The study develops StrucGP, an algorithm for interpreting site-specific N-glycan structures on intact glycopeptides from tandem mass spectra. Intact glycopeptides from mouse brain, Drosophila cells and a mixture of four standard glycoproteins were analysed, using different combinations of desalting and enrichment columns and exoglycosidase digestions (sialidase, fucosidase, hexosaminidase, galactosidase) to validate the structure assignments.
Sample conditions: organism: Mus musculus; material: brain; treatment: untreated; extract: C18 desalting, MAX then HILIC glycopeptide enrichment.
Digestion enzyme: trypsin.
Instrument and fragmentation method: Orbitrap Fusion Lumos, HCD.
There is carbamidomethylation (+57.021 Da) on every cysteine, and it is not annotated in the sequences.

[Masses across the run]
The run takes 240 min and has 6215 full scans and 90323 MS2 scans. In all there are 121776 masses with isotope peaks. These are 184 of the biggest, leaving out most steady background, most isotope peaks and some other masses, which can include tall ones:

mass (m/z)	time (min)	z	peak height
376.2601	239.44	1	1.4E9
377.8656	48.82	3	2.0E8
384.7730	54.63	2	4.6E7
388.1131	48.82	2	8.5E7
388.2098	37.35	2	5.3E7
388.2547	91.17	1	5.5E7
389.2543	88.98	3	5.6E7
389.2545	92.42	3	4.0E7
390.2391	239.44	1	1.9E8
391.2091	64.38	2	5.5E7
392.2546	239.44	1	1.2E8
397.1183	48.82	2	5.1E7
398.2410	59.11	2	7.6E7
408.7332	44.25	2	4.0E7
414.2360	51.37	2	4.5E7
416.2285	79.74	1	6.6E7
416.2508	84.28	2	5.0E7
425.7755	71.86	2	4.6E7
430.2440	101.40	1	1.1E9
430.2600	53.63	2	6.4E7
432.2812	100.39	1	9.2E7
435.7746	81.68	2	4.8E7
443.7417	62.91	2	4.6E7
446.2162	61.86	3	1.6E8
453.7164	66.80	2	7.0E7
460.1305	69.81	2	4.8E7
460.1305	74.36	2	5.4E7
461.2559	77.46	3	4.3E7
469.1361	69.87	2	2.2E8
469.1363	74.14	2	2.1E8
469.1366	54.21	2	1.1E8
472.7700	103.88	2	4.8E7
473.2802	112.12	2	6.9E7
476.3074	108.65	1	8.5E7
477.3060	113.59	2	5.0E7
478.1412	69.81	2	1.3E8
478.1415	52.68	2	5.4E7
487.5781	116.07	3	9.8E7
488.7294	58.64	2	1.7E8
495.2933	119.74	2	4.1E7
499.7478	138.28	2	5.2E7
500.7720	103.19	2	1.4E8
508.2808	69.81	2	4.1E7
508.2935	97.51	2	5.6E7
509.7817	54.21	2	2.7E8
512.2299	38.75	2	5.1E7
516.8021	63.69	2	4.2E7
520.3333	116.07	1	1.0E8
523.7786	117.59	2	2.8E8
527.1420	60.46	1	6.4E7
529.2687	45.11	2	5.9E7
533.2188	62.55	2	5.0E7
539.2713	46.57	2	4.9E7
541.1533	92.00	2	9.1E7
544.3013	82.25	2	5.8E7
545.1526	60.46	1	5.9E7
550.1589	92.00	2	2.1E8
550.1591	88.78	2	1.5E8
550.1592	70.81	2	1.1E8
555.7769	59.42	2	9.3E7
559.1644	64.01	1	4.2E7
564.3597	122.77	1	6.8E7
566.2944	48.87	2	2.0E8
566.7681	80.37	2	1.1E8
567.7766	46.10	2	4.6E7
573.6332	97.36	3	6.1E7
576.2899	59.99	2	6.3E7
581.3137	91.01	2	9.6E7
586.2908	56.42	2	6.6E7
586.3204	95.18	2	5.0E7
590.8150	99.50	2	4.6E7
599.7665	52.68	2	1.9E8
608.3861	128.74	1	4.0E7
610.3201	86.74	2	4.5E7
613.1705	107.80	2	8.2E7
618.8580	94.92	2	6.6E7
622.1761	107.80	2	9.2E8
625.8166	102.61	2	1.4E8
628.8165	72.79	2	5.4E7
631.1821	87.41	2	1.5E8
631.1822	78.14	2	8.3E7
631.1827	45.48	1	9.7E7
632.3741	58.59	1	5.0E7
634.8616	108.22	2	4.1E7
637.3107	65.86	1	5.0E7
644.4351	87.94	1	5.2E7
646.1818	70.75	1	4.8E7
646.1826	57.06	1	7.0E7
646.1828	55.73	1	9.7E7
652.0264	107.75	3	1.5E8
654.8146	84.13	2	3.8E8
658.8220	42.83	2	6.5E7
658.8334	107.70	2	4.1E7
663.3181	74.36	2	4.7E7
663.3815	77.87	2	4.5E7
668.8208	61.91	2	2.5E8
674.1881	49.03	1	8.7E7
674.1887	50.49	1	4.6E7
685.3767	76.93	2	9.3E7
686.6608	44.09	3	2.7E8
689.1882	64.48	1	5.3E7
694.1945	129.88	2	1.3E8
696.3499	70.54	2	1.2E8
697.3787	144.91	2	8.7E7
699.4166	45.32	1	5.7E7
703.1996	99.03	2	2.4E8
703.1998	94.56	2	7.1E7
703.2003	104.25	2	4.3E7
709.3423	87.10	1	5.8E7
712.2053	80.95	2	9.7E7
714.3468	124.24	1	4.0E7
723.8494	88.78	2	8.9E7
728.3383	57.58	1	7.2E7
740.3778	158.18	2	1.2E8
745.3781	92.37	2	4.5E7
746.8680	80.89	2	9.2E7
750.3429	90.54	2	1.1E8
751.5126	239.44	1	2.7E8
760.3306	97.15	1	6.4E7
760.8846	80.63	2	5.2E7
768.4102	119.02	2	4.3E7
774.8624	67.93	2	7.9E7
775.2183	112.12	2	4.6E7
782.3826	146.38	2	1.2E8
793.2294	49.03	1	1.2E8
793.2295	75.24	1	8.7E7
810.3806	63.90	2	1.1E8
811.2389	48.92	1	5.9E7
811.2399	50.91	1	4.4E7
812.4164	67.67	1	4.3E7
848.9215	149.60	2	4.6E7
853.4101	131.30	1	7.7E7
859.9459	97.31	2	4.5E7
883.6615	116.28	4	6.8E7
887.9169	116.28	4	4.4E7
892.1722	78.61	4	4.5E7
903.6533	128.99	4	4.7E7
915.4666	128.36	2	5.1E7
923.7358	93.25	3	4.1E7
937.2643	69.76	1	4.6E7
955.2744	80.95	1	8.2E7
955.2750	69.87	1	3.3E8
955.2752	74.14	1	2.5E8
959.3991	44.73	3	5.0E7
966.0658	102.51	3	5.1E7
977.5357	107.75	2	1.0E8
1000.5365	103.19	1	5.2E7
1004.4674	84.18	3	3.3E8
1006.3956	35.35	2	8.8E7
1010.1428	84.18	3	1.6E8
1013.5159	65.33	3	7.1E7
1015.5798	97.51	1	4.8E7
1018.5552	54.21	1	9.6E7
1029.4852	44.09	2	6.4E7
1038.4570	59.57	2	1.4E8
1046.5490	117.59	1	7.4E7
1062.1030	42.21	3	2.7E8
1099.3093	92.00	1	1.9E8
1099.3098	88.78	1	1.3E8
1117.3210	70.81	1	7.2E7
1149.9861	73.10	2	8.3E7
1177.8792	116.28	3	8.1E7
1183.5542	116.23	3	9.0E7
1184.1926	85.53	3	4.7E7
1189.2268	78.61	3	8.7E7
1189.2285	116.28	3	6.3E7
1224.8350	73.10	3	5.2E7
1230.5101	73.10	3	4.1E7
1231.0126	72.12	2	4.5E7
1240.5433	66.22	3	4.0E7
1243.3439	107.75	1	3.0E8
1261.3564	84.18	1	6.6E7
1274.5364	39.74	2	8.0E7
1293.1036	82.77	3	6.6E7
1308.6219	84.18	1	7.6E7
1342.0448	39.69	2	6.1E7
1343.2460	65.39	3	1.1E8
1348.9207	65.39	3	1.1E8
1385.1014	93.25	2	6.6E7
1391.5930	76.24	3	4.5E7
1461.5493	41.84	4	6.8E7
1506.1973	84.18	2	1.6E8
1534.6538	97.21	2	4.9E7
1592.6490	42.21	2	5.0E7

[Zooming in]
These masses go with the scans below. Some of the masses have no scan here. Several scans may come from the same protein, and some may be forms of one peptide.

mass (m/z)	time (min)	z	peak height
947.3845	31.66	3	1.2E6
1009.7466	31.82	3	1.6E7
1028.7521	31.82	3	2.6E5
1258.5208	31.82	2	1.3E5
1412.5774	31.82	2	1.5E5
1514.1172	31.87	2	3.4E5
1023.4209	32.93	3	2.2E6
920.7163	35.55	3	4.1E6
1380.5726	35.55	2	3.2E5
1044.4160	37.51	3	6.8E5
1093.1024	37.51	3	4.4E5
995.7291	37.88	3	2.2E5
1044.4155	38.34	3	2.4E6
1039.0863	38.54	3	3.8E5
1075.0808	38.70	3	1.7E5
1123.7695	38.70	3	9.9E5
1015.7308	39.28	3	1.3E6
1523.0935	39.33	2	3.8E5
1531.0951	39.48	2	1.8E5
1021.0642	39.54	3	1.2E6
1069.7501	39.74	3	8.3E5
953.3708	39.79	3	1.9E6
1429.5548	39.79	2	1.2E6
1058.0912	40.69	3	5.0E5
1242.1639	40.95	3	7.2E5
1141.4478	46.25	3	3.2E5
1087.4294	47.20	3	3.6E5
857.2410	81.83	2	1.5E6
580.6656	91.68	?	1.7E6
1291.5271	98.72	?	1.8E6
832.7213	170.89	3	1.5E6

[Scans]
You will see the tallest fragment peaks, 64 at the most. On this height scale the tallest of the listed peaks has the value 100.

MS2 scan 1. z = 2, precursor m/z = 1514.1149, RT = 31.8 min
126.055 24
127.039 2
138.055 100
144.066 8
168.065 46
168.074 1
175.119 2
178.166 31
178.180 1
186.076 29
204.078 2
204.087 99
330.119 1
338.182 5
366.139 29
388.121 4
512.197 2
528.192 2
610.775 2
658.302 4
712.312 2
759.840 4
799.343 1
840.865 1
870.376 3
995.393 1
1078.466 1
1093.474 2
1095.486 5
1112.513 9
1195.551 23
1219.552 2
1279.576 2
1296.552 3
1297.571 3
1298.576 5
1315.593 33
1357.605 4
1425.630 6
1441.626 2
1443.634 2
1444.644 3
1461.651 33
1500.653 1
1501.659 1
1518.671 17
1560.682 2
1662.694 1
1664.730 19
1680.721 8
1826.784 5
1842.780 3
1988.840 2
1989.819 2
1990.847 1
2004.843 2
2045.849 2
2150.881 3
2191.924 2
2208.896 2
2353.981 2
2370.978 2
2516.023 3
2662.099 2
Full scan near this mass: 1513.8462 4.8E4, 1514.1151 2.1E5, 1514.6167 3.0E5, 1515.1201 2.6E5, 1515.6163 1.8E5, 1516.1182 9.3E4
Proposed peptides:
* KNASNMEYR, glycosylated (about 1915 Da of glycan, composition uncertain) (confidence 90%)
Protein: Neuroplastin (Nptn, P97300)
Annotated peaks:
- HexNAc fragment oxonium, 138.055
- HexNAc fragment oxonium, 144.066
- HexNAc-2H2O oxonium, 168.065
- y1, 175.119
- HexNAc-H2O oxonium, 186.076
- HexNAc oxonium, 204.087
- y2, 338.182
- HexHexNAc oxonium, 366.139
- HexHexNAcFuc oxonium, 512.197
- Hex2HexNAc oxonium, 528.192
- Y1(2+), 658.302
- y5, 712.312
- Y2(2+), 759.840
- y6, 799.343
- Y3(2+), 840.865
- y7, 870.376
- Y0, 1112.513
- Y1, 1315.593
- Y1+Fuc, 1461.651
- Y2, 1518.671
- Y2+Fuc, 1664.730
- Y3, 1680.721
- Y4, 1842.780
- Y5, 2004.843

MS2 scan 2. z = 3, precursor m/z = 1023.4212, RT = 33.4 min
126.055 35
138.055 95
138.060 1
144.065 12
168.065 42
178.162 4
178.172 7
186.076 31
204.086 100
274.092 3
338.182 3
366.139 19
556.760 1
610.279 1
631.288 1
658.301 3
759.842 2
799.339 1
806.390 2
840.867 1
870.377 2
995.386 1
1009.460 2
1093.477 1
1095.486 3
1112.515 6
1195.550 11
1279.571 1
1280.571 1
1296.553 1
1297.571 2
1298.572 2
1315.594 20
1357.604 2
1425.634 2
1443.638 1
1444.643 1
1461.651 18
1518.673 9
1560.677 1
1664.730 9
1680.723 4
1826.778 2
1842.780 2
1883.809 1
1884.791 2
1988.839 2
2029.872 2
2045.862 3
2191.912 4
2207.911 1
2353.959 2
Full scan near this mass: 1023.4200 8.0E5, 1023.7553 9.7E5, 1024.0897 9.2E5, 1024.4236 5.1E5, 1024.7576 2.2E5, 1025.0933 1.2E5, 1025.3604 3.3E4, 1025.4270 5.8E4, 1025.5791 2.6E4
Proposed peptides:
* KNASNMEYR, glycosylated (about 1956 Da of glycan, composition uncertain) (confidence 90%)
Protein: Neuroplastin (Nptn, P97300)
Annotated peaks:
- HexNAc fragment oxonium, 138.055
- HexNAc fragment oxonium, 144.065
- HexNAc-2H2O oxonium, 168.065
- HexNAc-H2O oxonium, 186.076
- HexNAc oxonium, 204.086
- y2, 338.182
- HexHexNAc oxonium, 366.139
- Y0(2+), 556.760
- Y1(2+), 658.301
- Y2(2+), 759.842
- y6, 799.339
- Y3(2+), 840.867
- y7, 870.377
- Y0, 1112.515
- Y1, 1315.594
- Y1+Fuc, 1461.651
- Y2, 1518.673
- Y2+Fuc, 1664.730
- Y3, 1680.723
- Y4, 1842.780

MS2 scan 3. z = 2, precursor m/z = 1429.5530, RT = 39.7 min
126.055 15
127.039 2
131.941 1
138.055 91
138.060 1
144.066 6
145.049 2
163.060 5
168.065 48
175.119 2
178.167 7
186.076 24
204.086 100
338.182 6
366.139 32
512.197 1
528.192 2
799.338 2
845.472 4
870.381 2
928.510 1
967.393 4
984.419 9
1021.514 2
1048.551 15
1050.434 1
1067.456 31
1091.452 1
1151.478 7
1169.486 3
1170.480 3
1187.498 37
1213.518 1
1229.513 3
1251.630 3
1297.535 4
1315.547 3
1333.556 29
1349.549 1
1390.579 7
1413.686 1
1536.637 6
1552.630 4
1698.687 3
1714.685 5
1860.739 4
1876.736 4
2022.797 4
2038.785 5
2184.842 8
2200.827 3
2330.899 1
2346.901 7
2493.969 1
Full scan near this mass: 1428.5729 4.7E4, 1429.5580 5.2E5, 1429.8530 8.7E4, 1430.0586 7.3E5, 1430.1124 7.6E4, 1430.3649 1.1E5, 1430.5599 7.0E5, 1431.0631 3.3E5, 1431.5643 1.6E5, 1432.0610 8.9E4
Proposed peptides:
* NASNMEYR, glycosylated (about 1874 Da of glycan, composition uncertain) (confidence 90%)
Protein: Neuroplastin (Nptn, P97300)
Annotated peaks:
- HexNAc fragment oxonium, 138.055
- HexNAc fragment oxonium, 144.066
- HexNAc-2H2O oxonium, 168.065
- y1, 175.119
- HexNAc-H2O oxonium, 186.076
- HexNAc oxonium, 204.086
- y2, 338.182
- HexHexNAc oxonium, 366.139
- HexHexNAcFuc oxonium, 512.197
- Hex2HexNAc oxonium, 528.192
- y6, 799.338
- y7, 870.381
- Y0, 984.419
- Y1, 1187.498
- Y1+Fuc, 1333.556
- Y2, 1390.579
- Y2+Fuc, 1536.637
- Y3, 1552.630
- Y4, 1714.685
- Y5, 1876.736

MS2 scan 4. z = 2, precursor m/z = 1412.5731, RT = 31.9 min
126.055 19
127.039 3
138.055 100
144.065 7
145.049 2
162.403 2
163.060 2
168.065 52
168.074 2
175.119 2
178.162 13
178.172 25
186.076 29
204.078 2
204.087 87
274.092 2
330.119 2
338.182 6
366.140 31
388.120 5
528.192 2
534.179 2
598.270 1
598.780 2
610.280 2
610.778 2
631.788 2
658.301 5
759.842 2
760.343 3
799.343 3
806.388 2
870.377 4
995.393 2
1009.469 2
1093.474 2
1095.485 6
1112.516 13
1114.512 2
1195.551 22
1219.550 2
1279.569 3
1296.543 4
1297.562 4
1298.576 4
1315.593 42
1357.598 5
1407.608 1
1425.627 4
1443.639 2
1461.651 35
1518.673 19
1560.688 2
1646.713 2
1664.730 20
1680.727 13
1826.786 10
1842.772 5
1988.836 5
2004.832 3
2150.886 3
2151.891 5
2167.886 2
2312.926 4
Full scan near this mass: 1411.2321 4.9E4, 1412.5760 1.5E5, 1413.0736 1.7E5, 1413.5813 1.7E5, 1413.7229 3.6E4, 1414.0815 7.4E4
Proposed peptides:
* KNASNMEYR, glycosylated (about 1712 Da of glycan, composition uncertain) (confidence 90%)
Protein: Neuroplastin (Nptn, P97300)
Annotated peaks:
- HexNAc fragment oxonium, 138.055
- HexNAc fragment oxonium, 144.065
- HexNAc-2H2O oxonium, 168.065
- y1, 175.119
- HexNAc-H2O oxonium, 186.076
- HexNAc oxonium, 204.087
- y2, 338.182
- HexHexNAc oxonium, 366.140
- Hex2HexNAc oxonium, 528.192
- y4, 598.270
- Y1(2+), 658.301
- Y2(2+), 759.842
- Y2(2+)+i, 760.343
- y6, 799.343
- y7, 870.377
- Y0, 1112.516
- Y1, 1315.593
- Y1+Fuc, 1461.651
- Y2, 1518.673
- Y2+Fuc, 1664.730
- Y3, 1680.727
- Y4, 1842.772
- Y5, 2004.832

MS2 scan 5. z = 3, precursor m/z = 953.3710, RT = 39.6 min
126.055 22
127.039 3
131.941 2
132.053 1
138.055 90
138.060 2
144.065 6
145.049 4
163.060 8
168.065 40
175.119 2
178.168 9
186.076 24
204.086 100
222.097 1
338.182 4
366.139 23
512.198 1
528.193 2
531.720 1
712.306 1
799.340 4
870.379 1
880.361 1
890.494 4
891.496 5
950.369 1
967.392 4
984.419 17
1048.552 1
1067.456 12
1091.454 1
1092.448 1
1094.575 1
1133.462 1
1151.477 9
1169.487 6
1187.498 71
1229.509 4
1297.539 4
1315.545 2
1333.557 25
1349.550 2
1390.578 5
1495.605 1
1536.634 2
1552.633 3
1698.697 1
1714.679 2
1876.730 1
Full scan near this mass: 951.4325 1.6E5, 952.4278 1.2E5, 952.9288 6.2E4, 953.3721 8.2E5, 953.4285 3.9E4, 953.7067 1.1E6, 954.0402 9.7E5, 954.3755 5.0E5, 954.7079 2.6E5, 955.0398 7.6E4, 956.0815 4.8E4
Proposed peptides:
* NASNMEYR carrying about 1874 Da of N-glycan of unsettled composition (confidence 90%)
Protein: Neuroplastin (Nptn, P97300)
Annotated peaks:
- HexNAc fragment oxonium, 138.055
- HexNAc fragment oxonium, 144.065
- HexNAc-2H2O oxonium, 168.065
- y1, 175.119
- HexNAc-H2O oxonium, 186.076
- HexNAc oxonium, 204.086
- y2, 338.182
- HexHexNAc oxonium, 366.139
- HexHexNAcFuc oxonium, 512.198
- Hex2HexNAc oxonium, 528.193
- y5, 712.306
- y6, 799.340
- y7, 870.379
- Y0, 984.419
- Y1, 1187.498
- Y1+Fuc, 1333.557
- Y2, 1390.578
- Y2+Fuc, 1536.634
- Y3, 1552.633
- Y4, 1714.679
- Y5, 1876.730

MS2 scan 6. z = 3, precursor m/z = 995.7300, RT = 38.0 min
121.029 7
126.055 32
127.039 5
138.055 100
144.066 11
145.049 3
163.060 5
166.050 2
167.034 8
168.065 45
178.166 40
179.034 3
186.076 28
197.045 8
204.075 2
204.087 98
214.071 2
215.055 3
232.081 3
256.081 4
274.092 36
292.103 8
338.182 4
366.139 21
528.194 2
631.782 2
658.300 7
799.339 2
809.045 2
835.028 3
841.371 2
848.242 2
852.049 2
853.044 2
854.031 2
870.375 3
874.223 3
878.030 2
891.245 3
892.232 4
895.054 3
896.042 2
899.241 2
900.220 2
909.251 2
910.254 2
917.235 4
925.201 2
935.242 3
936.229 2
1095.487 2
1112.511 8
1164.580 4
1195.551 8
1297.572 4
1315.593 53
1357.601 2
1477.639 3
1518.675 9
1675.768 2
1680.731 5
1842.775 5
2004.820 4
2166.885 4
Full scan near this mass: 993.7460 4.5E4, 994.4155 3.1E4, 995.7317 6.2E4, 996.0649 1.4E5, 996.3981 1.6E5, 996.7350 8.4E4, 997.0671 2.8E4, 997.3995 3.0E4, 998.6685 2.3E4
Proposed peptides:
* KN(HexNAc3Hex6NeuAc1)ASNMEYR (confidence 90%)
Protein: Neuroplastin (Nptn, P97300)
Annotated peaks:
- HexNAc fragment oxonium, 138.055
- HexNAc fragment oxonium, 144.066
- HexNAc-2H2O oxonium, 168.065
- HexNAc-H2O oxonium, 186.076
- HexNAc oxonium, 204.087
- NeuAc-H2O oxonium, 274.092
- NeuAc oxonium, 292.103
- y2, 338.182
- HexHexNAc oxonium, 366.139
- Hex2HexNAc oxonium, 528.194
- Y1(2+), 658.300
- y6, 799.339
- y7, 870.375
- Y0, 1112.511
- Y1, 1315.593
- Y2, 1518.675
- Y3, 1680.731
- Y4, 1842.775
- Y5, 2004.820

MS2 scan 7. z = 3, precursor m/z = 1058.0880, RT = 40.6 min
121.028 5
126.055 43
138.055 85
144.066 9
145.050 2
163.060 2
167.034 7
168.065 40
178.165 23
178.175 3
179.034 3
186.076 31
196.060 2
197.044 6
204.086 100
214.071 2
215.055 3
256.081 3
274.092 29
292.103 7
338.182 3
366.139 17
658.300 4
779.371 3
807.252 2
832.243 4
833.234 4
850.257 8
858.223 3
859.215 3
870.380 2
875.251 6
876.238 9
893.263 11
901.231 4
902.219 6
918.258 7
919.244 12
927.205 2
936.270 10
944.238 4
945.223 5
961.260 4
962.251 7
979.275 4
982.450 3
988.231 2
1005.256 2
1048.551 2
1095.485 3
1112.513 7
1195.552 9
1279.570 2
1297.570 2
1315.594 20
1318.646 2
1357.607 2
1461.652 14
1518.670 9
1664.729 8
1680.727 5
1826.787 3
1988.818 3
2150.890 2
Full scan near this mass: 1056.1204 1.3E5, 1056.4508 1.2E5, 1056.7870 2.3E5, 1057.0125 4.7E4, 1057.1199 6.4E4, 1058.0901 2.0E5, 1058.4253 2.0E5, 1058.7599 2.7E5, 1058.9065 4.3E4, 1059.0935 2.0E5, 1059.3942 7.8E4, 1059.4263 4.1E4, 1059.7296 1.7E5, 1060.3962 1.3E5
Proposed peptides:
* KN(HexNAc4Hex5Fuc1NeuAc1)ASNMEYR (confidence 90%)
Protein: Neuroplastin (Nptn, P97300)
Annotated peaks:
- HexNAc fragment oxonium, 138.055
- HexNAc fragment oxonium, 144.066
- HexNAc-2H2O oxonium, 168.065
- HexNAc-H2O oxonium, 186.076
- HexNAc oxonium, 204.086
- NeuAc-H2O oxonium, 274.092
- NeuAc oxonium, 292.103
- y2, 338.182
- HexHexNAc oxonium, 366.139
- Y1(2+), 658.300
- y7, 870.380
- Y0, 1112.513
- Y1, 1315.594
- Y1+Fuc, 1461.652
- Y2, 1518.670
- Y2+Fuc, 1664.729
- Y3, 1680.727

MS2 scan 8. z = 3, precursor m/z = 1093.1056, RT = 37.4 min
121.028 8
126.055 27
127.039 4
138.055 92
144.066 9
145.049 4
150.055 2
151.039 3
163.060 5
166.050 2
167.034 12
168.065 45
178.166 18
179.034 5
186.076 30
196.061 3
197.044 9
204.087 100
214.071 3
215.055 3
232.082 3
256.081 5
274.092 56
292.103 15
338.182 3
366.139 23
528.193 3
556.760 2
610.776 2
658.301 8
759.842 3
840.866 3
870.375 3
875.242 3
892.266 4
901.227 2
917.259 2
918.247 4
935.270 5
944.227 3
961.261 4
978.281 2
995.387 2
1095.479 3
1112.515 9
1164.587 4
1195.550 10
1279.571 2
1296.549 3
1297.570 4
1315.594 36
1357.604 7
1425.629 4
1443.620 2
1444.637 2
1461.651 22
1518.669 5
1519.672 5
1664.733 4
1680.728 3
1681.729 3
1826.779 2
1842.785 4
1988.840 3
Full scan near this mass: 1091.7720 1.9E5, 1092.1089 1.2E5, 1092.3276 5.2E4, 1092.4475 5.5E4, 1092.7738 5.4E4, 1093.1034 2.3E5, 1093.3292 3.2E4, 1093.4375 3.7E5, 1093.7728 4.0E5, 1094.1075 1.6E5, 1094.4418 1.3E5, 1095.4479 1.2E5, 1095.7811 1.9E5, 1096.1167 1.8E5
Proposed peptides:
* KNASNMEYR with an N-glycan of about 2165 Da, composition not settled (confidence 90%)
Protein: Neuroplastin (Nptn, P97300)
Annotated peaks:
- HexNAc fragment oxonium, 138.055
- HexNAc fragment oxonium, 144.066
- HexNAc-2H2O oxonium, 168.065
- HexNAc-H2O oxonium, 186.076
- HexNAc oxonium, 204.087
- NeuAc-H2O oxonium, 274.092
- NeuAc oxonium, 292.103
- y2, 338.182
- HexHexNAc oxonium, 366.139
- Hex2HexNAc oxonium, 528.193
- Y0(2+), 556.760
- Y1(2+), 658.301
- Y2(2+), 759.842
- Y3(2+), 840.866
- y7, 870.375
- Y0, 1112.515
- Y1, 1315.594
- Y1+Fuc, 1461.651
- Y2, 1518.669
- Y2+i, 1519.672
- Y2+Fuc, 1664.733
- Y3, 1680.728
- Y3+i, 1681.729
- Y4, 1842.785

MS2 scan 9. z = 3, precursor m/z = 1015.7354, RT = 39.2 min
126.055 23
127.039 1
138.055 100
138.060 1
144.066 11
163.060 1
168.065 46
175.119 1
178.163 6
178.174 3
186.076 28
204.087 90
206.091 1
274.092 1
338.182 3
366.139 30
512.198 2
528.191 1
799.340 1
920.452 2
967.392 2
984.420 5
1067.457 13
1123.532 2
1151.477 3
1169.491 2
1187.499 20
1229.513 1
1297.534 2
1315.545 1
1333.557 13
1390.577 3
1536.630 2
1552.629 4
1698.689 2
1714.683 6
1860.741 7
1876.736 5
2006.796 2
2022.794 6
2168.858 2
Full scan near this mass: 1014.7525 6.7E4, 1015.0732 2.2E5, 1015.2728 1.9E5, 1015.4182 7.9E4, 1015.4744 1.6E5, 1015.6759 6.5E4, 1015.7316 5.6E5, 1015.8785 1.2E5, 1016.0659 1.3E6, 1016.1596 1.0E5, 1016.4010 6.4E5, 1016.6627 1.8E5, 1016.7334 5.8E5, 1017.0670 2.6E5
Proposed peptides:
* NASNMEYR, glycosylated (about 2061 Da of glycan, composition uncertain) (confidence 90%)
Protein: Neuroplastin (Nptn, P97300)
Annotated peaks:
- HexNAc fragment oxonium, 138.055
- HexNAc fragment oxonium, 144.066
- HexNAc-2H2O oxonium, 168.065
- y1, 175.119
- HexNAc-H2O oxonium, 186.076
- HexNAc oxonium, 204.087
- y2, 338.182
- HexHexNAc oxonium, 366.139
- HexHexNAcFuc oxonium, 512.198
- Hex2HexNAc oxonium, 528.191
- y6, 799.340
- Y0, 984.420
- Y1, 1187.499
- Y1+Fuc, 1333.557
- Y2, 1390.577
- Y2+Fuc, 1536.630
- Y3, 1552.629
- Y4, 1714.683
- Y5, 1876.736

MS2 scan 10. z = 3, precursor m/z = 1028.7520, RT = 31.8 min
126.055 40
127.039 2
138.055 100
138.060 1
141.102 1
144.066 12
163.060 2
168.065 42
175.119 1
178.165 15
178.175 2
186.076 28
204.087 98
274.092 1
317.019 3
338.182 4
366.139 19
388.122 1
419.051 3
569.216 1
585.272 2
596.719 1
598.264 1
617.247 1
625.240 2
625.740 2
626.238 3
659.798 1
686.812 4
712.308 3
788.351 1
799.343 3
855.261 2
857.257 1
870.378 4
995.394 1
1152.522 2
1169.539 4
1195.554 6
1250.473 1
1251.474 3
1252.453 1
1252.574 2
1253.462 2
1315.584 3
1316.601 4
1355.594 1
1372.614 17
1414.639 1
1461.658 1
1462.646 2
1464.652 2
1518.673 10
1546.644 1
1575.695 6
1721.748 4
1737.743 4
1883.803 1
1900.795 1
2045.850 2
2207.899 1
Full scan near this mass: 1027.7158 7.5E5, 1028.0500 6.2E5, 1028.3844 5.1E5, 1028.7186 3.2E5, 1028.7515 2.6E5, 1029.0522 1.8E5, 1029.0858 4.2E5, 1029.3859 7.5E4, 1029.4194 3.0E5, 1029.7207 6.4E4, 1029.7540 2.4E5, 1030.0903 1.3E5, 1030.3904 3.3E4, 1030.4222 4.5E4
Proposed peptides:
* KN(HexNAc5Hex5Fuc1)ASNMEYR (confidence 90%)
Protein: Neuroplastin (Nptn, P97300)
Annotated peaks:
- HexNAc fragment oxonium, 138.055
- HexNAc fragment oxonium, 144.066
- HexNAc-2H2O oxonium, 168.065
- y1, 175.119
- HexNAc-H2O oxonium, 186.076
- HexNAc oxonium, 204.087
- y2, 338.182
- HexHexNAc oxonium, 366.139
- y4, 598.264
- y5, 712.308
- y6, 799.343
- y7, 870.378
- Y1, 1315.584
- Y1+Fuc, 1461.658
- Y2, 1518.673

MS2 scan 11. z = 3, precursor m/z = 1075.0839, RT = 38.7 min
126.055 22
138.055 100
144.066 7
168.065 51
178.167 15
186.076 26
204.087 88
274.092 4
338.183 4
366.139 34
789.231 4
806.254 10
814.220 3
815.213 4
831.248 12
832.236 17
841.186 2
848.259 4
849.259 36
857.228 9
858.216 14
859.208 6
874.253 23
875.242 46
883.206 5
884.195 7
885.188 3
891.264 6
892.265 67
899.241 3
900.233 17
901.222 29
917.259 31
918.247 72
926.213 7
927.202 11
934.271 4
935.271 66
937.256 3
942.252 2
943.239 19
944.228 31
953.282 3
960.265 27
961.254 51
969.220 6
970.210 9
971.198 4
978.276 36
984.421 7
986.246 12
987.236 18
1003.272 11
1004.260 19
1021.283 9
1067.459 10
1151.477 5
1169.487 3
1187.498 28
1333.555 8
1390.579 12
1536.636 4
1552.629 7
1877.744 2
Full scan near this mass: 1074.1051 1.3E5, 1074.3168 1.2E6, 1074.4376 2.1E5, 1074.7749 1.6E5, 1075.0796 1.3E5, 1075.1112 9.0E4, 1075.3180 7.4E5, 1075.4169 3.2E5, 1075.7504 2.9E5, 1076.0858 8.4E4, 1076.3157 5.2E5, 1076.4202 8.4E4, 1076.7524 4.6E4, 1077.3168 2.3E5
Proposed peptides: no confident match

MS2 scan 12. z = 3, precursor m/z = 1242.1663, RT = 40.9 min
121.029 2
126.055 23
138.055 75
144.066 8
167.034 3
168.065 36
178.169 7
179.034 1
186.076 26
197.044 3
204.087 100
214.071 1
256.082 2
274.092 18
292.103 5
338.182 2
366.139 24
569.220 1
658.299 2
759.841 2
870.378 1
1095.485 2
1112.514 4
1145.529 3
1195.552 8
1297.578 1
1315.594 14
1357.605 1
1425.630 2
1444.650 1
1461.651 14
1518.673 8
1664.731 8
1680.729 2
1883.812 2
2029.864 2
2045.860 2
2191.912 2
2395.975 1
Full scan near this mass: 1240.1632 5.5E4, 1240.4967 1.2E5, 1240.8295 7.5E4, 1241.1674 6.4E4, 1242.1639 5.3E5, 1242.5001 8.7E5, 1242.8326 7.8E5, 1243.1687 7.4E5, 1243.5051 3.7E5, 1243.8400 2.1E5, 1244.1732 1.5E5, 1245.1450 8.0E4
Proposed peptides:
* KNASNMEYR plus an N-glycan near 2612 Da; its composition is open (confidence 90%)
Protein: Neuroplastin (Nptn, P97300)
Annotated peaks:
- HexNAc fragment oxonium, 138.055
- HexNAc fragment oxonium, 144.066
- HexNAc-2H2O oxonium, 168.065
- HexNAc-H2O oxonium, 186.076
- HexNAc oxonium, 204.087
- NeuAc-H2O oxonium, 274.092
- NeuAc oxonium, 292.103
- y2, 338.182
- HexHexNAc oxonium, 366.139
- Y1(2+), 658.299
- Y2(2+), 759.841
- y7, 870.378
- Y0, 1112.514
- Y1, 1315.594
- Y1+Fuc, 1461.651
- Y2, 1518.673
- Y2+Fuc, 1664.731
- Y3, 1680.729

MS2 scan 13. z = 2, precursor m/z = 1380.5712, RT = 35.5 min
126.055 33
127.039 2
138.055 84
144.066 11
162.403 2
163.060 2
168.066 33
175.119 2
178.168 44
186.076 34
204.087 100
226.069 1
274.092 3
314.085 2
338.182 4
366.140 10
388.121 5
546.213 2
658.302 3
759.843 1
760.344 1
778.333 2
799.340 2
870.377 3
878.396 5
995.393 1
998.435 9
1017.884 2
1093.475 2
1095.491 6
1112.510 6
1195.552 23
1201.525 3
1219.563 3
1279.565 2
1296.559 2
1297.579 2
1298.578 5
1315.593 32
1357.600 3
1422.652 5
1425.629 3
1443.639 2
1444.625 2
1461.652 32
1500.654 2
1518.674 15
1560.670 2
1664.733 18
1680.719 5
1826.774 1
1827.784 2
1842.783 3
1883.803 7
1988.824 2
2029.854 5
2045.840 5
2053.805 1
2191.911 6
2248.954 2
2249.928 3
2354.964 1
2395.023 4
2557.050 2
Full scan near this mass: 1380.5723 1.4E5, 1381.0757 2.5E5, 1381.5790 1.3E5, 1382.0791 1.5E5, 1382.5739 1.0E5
Proposed peptides:
* KN(HexNAc5Hex3Fuc1)ASNMEYR (confidence 90%)
Protein: Neuroplastin (Nptn, P97300)
Annotated peaks:
- HexNAc fragment oxonium, 138.055
- HexNAc fragment oxonium, 144.066
- HexNAc-2H2O oxonium, 168.066
- y1, 175.119
- HexNAc-H2O oxonium, 186.076
- HexNAc oxonium, 204.087
- y2, 338.182
- HexHexNAc oxonium, 366.140
- Y1(2+), 658.302
- Y2(2+), 759.843
- Y2(2+)+i, 760.344
- y6, 799.340
- y7, 870.377
- Y0, 1112.510
- Y1, 1315.593
- Y1+Fuc, 1461.652
- Y2, 1518.674
- Y2+Fuc, 1664.733
- Y3, 1680.719
- Y4, 1842.783

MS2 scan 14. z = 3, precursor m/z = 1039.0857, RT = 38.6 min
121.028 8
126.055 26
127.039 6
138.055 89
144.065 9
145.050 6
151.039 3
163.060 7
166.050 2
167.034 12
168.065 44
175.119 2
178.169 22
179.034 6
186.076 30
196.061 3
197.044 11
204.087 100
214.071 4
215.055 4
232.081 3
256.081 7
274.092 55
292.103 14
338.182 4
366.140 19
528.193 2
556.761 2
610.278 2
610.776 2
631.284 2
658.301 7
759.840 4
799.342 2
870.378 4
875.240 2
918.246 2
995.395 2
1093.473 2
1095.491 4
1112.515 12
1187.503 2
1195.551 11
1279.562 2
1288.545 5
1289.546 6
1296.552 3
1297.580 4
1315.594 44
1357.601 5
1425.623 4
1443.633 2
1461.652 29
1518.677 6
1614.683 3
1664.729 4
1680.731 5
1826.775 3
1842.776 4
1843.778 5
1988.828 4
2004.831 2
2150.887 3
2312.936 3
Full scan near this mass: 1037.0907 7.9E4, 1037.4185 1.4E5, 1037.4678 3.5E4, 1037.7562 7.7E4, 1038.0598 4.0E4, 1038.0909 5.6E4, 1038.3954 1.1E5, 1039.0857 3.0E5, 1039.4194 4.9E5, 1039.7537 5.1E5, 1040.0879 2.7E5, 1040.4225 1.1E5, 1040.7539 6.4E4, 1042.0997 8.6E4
Proposed peptides:
* KNASNMEYR with an N-glycan of about 2003 Da, composition not settled (confidence 90%)
Protein: Neuroplastin (Nptn, P97300)
Annotated peaks:
- HexNAc fragment oxonium, 138.055
- HexNAc fragment oxonium, 144.065
- HexNAc-2H2O oxonium, 168.065
- y1, 175.119
- HexNAc-H2O oxonium, 186.076
- HexNAc oxonium, 204.087
- NeuAc-H2O oxonium, 274.092
- NeuAc oxonium, 292.103
- y2, 338.182
- HexHexNAc oxonium, 366.140
- Hex2HexNAc oxonium, 528.193
- Y0(2+), 556.761
- Y1(2+), 658.301
- Y2(2+), 759.840
- y6, 799.342
- y7, 870.378
- Y0, 1112.515
- Y1, 1315.594
- Y1+Fuc, 1461.652
- Y2, 1518.677
- Y2+Fuc, 1664.729
- Y3, 1680.731
- Y4, 1842.776
- Y4+i, 1843.778
- Y5, 2004.831

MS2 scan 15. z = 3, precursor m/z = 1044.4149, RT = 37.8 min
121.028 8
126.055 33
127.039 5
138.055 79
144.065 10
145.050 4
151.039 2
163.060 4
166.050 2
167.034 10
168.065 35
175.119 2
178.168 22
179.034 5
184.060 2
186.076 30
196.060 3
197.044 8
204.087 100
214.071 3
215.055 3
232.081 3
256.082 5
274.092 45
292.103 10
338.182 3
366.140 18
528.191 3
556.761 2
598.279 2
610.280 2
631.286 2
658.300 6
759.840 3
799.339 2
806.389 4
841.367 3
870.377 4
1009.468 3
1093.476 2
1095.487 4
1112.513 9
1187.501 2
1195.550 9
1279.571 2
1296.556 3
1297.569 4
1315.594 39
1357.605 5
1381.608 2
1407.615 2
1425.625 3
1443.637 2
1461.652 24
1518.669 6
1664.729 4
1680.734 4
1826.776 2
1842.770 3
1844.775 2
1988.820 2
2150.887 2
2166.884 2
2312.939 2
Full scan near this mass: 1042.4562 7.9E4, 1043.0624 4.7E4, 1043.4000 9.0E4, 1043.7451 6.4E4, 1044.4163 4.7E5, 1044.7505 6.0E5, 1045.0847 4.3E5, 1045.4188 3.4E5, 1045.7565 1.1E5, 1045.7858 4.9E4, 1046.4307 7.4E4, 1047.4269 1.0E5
Proposed peptides:
* KN(HexNAc3Hex6Fuc1NeuAc1)ASNMEYR (confidence 90%)
Protein: Neuroplastin (Nptn, P97300)
Annotated peaks:
- HexNAc fragment oxonium, 138.055
- HexNAc fragment oxonium, 144.065
- HexNAc-2H2O oxonium, 168.065
- y1, 175.119
- HexNAc-H2O oxonium, 186.076
- HexNAc oxonium, 204.087
- NeuAc-H2O oxonium, 274.092
- NeuAc oxonium, 292.103
- y2, 338.182
- HexHexNAc oxonium, 366.140
- Hex2HexNAc oxonium, 528.191
- Y0(2+), 556.761
- Y1(2+), 658.300
- Y2(2+), 759.840
- y6, 799.339
- y7, 870.377
- Y0, 1112.513
- Y1, 1315.594
- Y1+Fuc, 1461.652
- Y2, 1518.669
- Y2+Fuc, 1664.729
- Y3, 1680.734
- Y4, 1842.770

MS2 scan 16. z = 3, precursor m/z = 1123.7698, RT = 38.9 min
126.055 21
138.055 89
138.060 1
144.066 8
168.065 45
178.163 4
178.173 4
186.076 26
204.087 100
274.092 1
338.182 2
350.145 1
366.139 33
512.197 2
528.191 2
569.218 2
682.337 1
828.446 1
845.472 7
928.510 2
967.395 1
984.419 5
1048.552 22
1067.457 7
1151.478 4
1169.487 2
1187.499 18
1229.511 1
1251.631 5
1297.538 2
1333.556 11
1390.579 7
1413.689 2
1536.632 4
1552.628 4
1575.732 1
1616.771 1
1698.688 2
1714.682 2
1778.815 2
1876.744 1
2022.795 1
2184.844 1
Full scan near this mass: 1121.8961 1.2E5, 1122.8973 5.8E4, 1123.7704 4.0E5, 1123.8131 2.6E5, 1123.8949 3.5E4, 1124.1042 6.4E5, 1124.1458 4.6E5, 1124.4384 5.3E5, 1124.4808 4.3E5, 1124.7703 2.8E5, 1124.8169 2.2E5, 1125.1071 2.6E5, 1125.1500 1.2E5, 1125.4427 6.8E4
Proposed peptides: unidentified

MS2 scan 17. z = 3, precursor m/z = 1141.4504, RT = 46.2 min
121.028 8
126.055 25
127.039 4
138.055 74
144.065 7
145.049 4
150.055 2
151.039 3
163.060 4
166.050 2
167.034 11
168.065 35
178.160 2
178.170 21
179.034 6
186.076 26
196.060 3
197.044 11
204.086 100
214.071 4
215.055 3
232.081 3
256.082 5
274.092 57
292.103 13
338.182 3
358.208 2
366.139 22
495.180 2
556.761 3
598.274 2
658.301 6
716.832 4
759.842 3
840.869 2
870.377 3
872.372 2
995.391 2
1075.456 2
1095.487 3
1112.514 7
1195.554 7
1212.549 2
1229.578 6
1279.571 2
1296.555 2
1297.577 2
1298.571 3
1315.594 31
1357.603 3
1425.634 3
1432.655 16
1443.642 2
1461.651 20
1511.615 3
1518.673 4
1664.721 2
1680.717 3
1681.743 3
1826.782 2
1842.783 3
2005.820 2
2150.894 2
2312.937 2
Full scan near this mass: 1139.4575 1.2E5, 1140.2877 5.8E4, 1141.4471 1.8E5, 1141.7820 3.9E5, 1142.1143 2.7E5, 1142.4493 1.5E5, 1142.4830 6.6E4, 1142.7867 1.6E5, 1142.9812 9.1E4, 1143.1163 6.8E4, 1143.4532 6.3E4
Proposed peptides:
* KN(HexNAc3Hex6Fuc1NeuAc2)ASNMEYR (confidence 90%)
Protein: Neuroplastin (Nptn, P97300)
Annotated peaks:
- HexNAc fragment oxonium, 138.055
- HexNAc fragment oxonium, 144.065
- HexNAc-2H2O oxonium, 168.065
- HexNAc-H2O oxonium, 186.076
- HexNAc oxonium, 204.086
- NeuAc-H2O oxonium, 274.092
- NeuAc oxonium, 292.103
- y2, 338.182
- HexHexNAc oxonium, 366.139
- Y0(2+), 556.761
- y4, 598.274
- Y1(2+), 658.301
- Y2(2+), 759.842
- Y3(2+), 840.869
- y7, 870.377
- Y0, 1112.514
- Y1, 1315.594
- Y1+Fuc, 1461.651
- Y2, 1518.673
- Y2+Fuc, 1664.721
- Y3, 1680.717
- Y4, 1842.783

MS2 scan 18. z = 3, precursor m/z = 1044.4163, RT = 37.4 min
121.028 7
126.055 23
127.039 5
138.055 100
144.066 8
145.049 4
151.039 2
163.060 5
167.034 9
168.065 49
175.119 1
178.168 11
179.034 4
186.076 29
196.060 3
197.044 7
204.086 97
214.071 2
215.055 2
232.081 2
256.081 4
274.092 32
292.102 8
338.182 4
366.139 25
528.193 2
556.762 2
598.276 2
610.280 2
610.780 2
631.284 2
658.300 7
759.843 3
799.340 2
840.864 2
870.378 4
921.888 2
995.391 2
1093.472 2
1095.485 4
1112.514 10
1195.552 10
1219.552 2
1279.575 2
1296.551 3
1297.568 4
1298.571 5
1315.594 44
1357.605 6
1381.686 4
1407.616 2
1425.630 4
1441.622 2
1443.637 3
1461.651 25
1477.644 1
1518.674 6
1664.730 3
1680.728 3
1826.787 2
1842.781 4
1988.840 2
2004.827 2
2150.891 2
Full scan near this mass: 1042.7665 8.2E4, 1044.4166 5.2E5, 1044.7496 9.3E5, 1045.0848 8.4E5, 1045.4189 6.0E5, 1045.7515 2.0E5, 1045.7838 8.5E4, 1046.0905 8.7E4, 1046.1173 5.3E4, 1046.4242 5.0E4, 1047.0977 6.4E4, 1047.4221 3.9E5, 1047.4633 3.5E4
Proposed peptides:
* KN(HexNAc3Hex6Fuc1NeuAc1)ASNMEYR (confidence 90%)
Protein: Neuroplastin (Nptn, P97300)
Annotated peaks:
- HexNAc fragment oxonium, 138.055
- HexNAc fragment oxonium, 144.066
- HexNAc-2H2O oxonium, 168.065
- y1, 175.119
- HexNAc-H2O oxonium, 186.076
- HexNAc oxonium, 204.086
- NeuAc-H2O oxonium, 274.092
- NeuAc oxonium, 292.102
- y2, 338.182
- HexHexNAc oxonium, 366.139
- Hex2HexNAc oxonium, 528.193
- Y0(2+), 556.762
- Y1(2+), 658.300
- Y2(2+), 759.843
- y6, 799.340
- Y3(2+), 840.864
- y7, 870.378
- Y4(2+), 921.888
- Y0, 1112.514
- Y1, 1315.594
- Y1+Fuc, 1461.651
- Y2, 1518.674
- Y2+Fuc, 1664.730
- Y3, 1680.728
- Y4, 1842.781
- Y5, 2004.827

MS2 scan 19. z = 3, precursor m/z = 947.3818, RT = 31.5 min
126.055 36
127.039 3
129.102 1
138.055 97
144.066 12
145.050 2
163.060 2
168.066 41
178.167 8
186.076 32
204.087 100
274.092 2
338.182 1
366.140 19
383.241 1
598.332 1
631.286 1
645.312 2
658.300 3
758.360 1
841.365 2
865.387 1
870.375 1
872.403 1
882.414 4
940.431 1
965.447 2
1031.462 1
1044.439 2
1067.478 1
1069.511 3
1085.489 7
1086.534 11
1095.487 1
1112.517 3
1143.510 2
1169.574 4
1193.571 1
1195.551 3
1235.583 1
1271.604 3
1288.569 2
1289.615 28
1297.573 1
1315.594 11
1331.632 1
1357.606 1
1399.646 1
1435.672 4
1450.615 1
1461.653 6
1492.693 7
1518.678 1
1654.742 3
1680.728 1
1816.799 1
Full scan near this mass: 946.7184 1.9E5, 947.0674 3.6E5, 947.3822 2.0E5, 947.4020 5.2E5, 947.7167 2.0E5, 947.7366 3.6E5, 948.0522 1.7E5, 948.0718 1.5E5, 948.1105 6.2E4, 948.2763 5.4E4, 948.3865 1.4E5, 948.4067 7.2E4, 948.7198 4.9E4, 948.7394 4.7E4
Proposed peptides:
* KN(HexNAc3Hex6Fuc1)ASNMEYR (confidence 90%)
Protein: Neuroplastin (Nptn, P97300)
Annotated peaks:
- HexNAc fragment oxonium, 138.055
- HexNAc fragment oxonium, 144.066
- HexNAc-2H2O oxonium, 168.066
- HexNAc-H2O oxonium, 186.076
- HexNAc oxonium, 204.087
- y2, 338.182
- HexHexNAc oxonium, 366.140
- Y1(2+), 658.300
- y7, 870.375
- Y0, 1112.517
- Y1, 1315.594
- Y1+Fuc, 1461.653
- Y2, 1518.678
- Y3, 1680.728

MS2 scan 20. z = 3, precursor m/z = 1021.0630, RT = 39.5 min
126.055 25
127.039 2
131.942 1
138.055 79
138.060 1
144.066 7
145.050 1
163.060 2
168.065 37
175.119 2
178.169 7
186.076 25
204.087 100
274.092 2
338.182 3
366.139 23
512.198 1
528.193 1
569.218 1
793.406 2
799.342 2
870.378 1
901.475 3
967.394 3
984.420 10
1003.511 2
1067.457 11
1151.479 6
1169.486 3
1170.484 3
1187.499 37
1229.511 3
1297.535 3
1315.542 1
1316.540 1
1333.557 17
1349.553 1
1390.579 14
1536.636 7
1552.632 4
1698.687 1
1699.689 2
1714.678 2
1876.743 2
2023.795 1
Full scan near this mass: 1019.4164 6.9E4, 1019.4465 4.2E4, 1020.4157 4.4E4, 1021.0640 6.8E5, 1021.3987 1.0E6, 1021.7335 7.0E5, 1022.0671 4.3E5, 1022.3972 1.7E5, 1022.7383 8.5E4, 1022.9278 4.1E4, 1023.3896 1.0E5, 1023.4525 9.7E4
Proposed peptides:
* NASNMEYR, glycosylated (about 2077 Da of glycan, composition uncertain) (confidence 90%)
Protein: Neuroplastin (Nptn, P97300)
Annotated peaks:
- HexNAc fragment oxonium, 138.055
- HexNAc fragment oxonium, 144.066
- HexNAc-2H2O oxonium, 168.065
- y1, 175.119
- HexNAc-H2O oxonium, 186.076
- HexNAc oxonium, 204.087
- y2, 338.182
- HexHexNAc oxonium, 366.139
- HexHexNAcFuc oxonium, 512.198
- Hex2HexNAc oxonium, 528.193
- y6, 799.342
- y7, 870.378
- Y0, 984.420
- Y1, 1187.499
- Y1+Fuc, 1333.557
- Y2, 1390.579
- Y2+Fuc, 1536.636
- Y3, 1552.632
- Y4, 1714.678
- Y5, 1876.743

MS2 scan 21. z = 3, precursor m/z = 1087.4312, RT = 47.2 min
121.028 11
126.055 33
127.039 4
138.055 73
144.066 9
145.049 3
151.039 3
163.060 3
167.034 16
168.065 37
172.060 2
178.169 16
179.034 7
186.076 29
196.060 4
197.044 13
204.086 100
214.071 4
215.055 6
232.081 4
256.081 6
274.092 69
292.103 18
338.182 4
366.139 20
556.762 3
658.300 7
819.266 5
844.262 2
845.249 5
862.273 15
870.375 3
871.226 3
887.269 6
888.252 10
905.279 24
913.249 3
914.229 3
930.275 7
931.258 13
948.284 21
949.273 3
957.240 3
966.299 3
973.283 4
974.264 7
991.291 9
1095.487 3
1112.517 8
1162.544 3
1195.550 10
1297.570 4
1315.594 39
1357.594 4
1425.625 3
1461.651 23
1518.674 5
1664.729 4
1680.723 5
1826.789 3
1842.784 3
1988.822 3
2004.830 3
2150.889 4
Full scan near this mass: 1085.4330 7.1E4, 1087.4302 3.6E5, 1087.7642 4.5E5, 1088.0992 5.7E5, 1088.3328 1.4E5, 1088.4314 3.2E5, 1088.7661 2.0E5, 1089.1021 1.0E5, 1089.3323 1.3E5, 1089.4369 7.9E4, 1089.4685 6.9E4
Proposed peptides:
* KN(HexNAc3Hex5Fuc1NeuAc2)ASNMEYR (confidence 90%)
Protein: Neuroplastin (Nptn, P97300)
Annotated peaks:
- HexNAc fragment oxonium, 138.055
- HexNAc fragment oxonium, 144.066
- HexNAc-2H2O oxonium, 168.065
- HexNAc-H2O oxonium, 186.076
- HexNAc oxonium, 204.086
- NeuAc-H2O oxonium, 274.092
- NeuAc oxonium, 292.103
- y2, 338.182
- HexHexNAc oxonium, 366.139
- Y0(2+), 556.762
- Y1(2+), 658.300
- y7, 870.375
- Y0, 1112.517
- Y1, 1315.594
- Y1+Fuc, 1461.651
- Y2, 1518.674
- Y2+Fuc, 1664.729
- Y3, 1680.723
- Y4, 1842.784
- Y5, 2004.830

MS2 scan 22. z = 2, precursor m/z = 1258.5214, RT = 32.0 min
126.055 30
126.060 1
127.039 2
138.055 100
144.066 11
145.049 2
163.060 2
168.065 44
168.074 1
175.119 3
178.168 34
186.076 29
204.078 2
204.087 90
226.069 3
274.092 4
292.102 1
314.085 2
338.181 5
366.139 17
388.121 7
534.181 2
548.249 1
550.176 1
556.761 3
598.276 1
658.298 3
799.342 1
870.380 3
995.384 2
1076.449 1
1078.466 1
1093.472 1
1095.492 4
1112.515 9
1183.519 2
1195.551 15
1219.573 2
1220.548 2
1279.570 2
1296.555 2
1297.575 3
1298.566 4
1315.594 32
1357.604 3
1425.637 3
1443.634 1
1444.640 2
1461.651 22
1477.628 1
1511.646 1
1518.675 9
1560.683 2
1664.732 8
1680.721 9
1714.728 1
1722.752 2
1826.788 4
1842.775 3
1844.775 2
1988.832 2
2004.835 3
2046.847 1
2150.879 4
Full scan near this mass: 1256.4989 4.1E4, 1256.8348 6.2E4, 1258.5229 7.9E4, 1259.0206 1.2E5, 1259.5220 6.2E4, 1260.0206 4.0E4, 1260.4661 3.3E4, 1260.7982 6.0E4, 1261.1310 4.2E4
Proposed peptides:
* KNASNMEYR, glycosylated (about 1404 Da of glycan, composition uncertain) (confidence 90%)
Protein: Neuroplastin (Nptn, P97300)
Annotated peaks:
- HexNAc fragment oxonium, 138.055
- HexNAc fragment oxonium, 144.066
- HexNAc-2H2O oxonium, 168.065
- y1, 175.119
- HexNAc-H2O oxonium, 186.076
- HexNAc oxonium, 204.087
- y2, 338.181
- HexHexNAc oxonium, 366.139
- Y0(2+), 556.761
- Y1(2+), 658.298
- y6, 799.342
- y7, 870.380
- Y0, 1112.515
- Y1, 1315.594
- Y1+Fuc, 1461.651
- Y2, 1518.675
- Y2+Fuc, 1664.732
- Y3, 1680.721
- Y4, 1842.775
- Y5, 2004.835

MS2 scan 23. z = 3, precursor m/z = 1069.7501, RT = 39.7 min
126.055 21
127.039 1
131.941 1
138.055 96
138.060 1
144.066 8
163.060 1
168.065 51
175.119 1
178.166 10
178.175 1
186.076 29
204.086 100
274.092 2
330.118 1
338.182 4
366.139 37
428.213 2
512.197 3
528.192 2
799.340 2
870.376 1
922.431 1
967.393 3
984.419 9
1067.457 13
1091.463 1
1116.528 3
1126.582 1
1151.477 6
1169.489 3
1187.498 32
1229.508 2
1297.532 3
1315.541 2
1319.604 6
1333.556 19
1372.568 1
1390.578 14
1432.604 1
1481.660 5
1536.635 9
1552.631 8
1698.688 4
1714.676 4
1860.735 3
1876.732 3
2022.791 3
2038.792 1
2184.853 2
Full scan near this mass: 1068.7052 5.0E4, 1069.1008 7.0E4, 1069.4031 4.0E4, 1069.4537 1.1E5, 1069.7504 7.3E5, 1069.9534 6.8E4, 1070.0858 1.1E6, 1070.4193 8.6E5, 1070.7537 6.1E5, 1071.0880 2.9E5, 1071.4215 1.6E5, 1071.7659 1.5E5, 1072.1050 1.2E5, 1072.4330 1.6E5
Proposed peptides:
* NASNMEYR plus an N-glycan near 2223 Da; its composition is open (confidence 90%)
Protein: Neuroplastin (Nptn, P97300)
Annotated peaks:
- HexNAc fragment oxonium, 138.055
- HexNAc fragment oxonium, 144.066
- HexNAc-2H2O oxonium, 168.065
- y1, 175.119
- HexNAc-H2O oxonium, 186.076
- HexNAc oxonium, 204.086
- y2, 338.182
- HexHexNAc oxonium, 366.139
- HexHexNAcFuc oxonium, 512.197
- Hex2HexNAc oxonium, 528.192
- y6, 799.340
- y7, 870.376
- Y0, 984.419
- Y1, 1187.498
- Y1+Fuc, 1333.556
- Y2, 1390.578
- Y2+Fuc, 1536.635
- Y3, 1552.631
- Y4, 1714.676
- Y5, 1876.732

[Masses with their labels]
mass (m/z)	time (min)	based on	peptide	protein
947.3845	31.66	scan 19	KN(HexNAc3Hex6Fuc1)ASNMEYR	Nptn
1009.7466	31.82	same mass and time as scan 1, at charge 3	KNASNMEYR carrying about 1915 Da of N-glycan of unsettled composition	Nptn
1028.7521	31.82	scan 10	KN(HexNAc5Hex5Fuc1)ASNMEYR	Nptn
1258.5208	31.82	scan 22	KNASNMEYR with an N-glycan of about 1404 Da, composition not settled	Nptn
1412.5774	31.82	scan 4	KNASNMEYR with an N-glycan of about 1712 Da, composition not settled	Nptn
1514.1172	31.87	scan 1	KNASNMEYR carrying about 1915 Da of N-glycan of unsettled composition	Nptn
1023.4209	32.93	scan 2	KNASNMEYR carrying about 1956 Da of N-glycan of unsettled composition	Nptn
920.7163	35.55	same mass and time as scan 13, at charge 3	KN(HexNAc5Hex3Fuc1)ASNMEYR	Nptn
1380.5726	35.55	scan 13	KN(HexNAc5Hex3Fuc1)ASNMEYR	Nptn
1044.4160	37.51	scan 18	KN(HexNAc3Hex6Fuc1NeuAc1)ASNMEYR	Nptn
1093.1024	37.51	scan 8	KNASNMEYR with an N-glycan of about 2165 Da, composition not settled	Nptn
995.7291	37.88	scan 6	KN(HexNAc3Hex6NeuAc1)ASNMEYR	Nptn
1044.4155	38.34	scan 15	KN(HexNAc3Hex6Fuc1NeuAc1)ASNMEYR	Nptn
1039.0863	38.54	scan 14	KNASNMEYR, glycosylated (about 2003 Da of glycan, composition uncertain)	Nptn
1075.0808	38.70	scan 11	unassigned	-
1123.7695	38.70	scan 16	unassigned	-
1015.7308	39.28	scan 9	NASNMEYR plus an N-glycan near 2061 Da; its composition is open	Nptn
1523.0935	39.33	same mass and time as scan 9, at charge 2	NASNMEYR, glycosylated (about 2061 Da of glycan, composition uncertain)	Nptn
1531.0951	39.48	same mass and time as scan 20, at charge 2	NASNMEYR, glycosylated (about 2077 Da of glycan, composition uncertain)	Nptn
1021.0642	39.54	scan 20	NASNMEYR with an N-glycan of about 2077 Da, composition not settled	Nptn
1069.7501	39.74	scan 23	NASNMEYR plus an N-glycan near 2223 Da; its composition is open	Nptn
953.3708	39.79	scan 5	NASNMEYR plus an N-glycan near 1874 Da; its composition is open	Nptn
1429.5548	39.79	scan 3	NASNMEYR, glycosylated (about 1874 Da of glycan, composition uncertain)	Nptn
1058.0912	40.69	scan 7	KN(HexNAc4Hex5Fuc1NeuAc1)ASNMEYR	Nptn
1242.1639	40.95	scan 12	KNASNMEYR, glycosylated (about 2612 Da of glycan, composition uncertain)	Nptn
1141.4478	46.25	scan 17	KN(HexNAc3Hex6Fuc1NeuAc2)ASNMEYR	Nptn
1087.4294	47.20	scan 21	KN(HexNAc3Hex5Fuc1NeuAc2)ASNMEYR	Nptn
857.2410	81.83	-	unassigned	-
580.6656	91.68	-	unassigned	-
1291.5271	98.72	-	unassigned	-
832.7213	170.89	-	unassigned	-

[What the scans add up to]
- Scans 1, 2, 3, 4, 5, 6, 7, 8, 9, 10, 12, 13, 14, 15, 17, 18, 19, 20, 21, 22 and 23: 2 peptides of Neuroplastin (Nptn, P97300). These scans cover residues 195-203 of its 397 residues.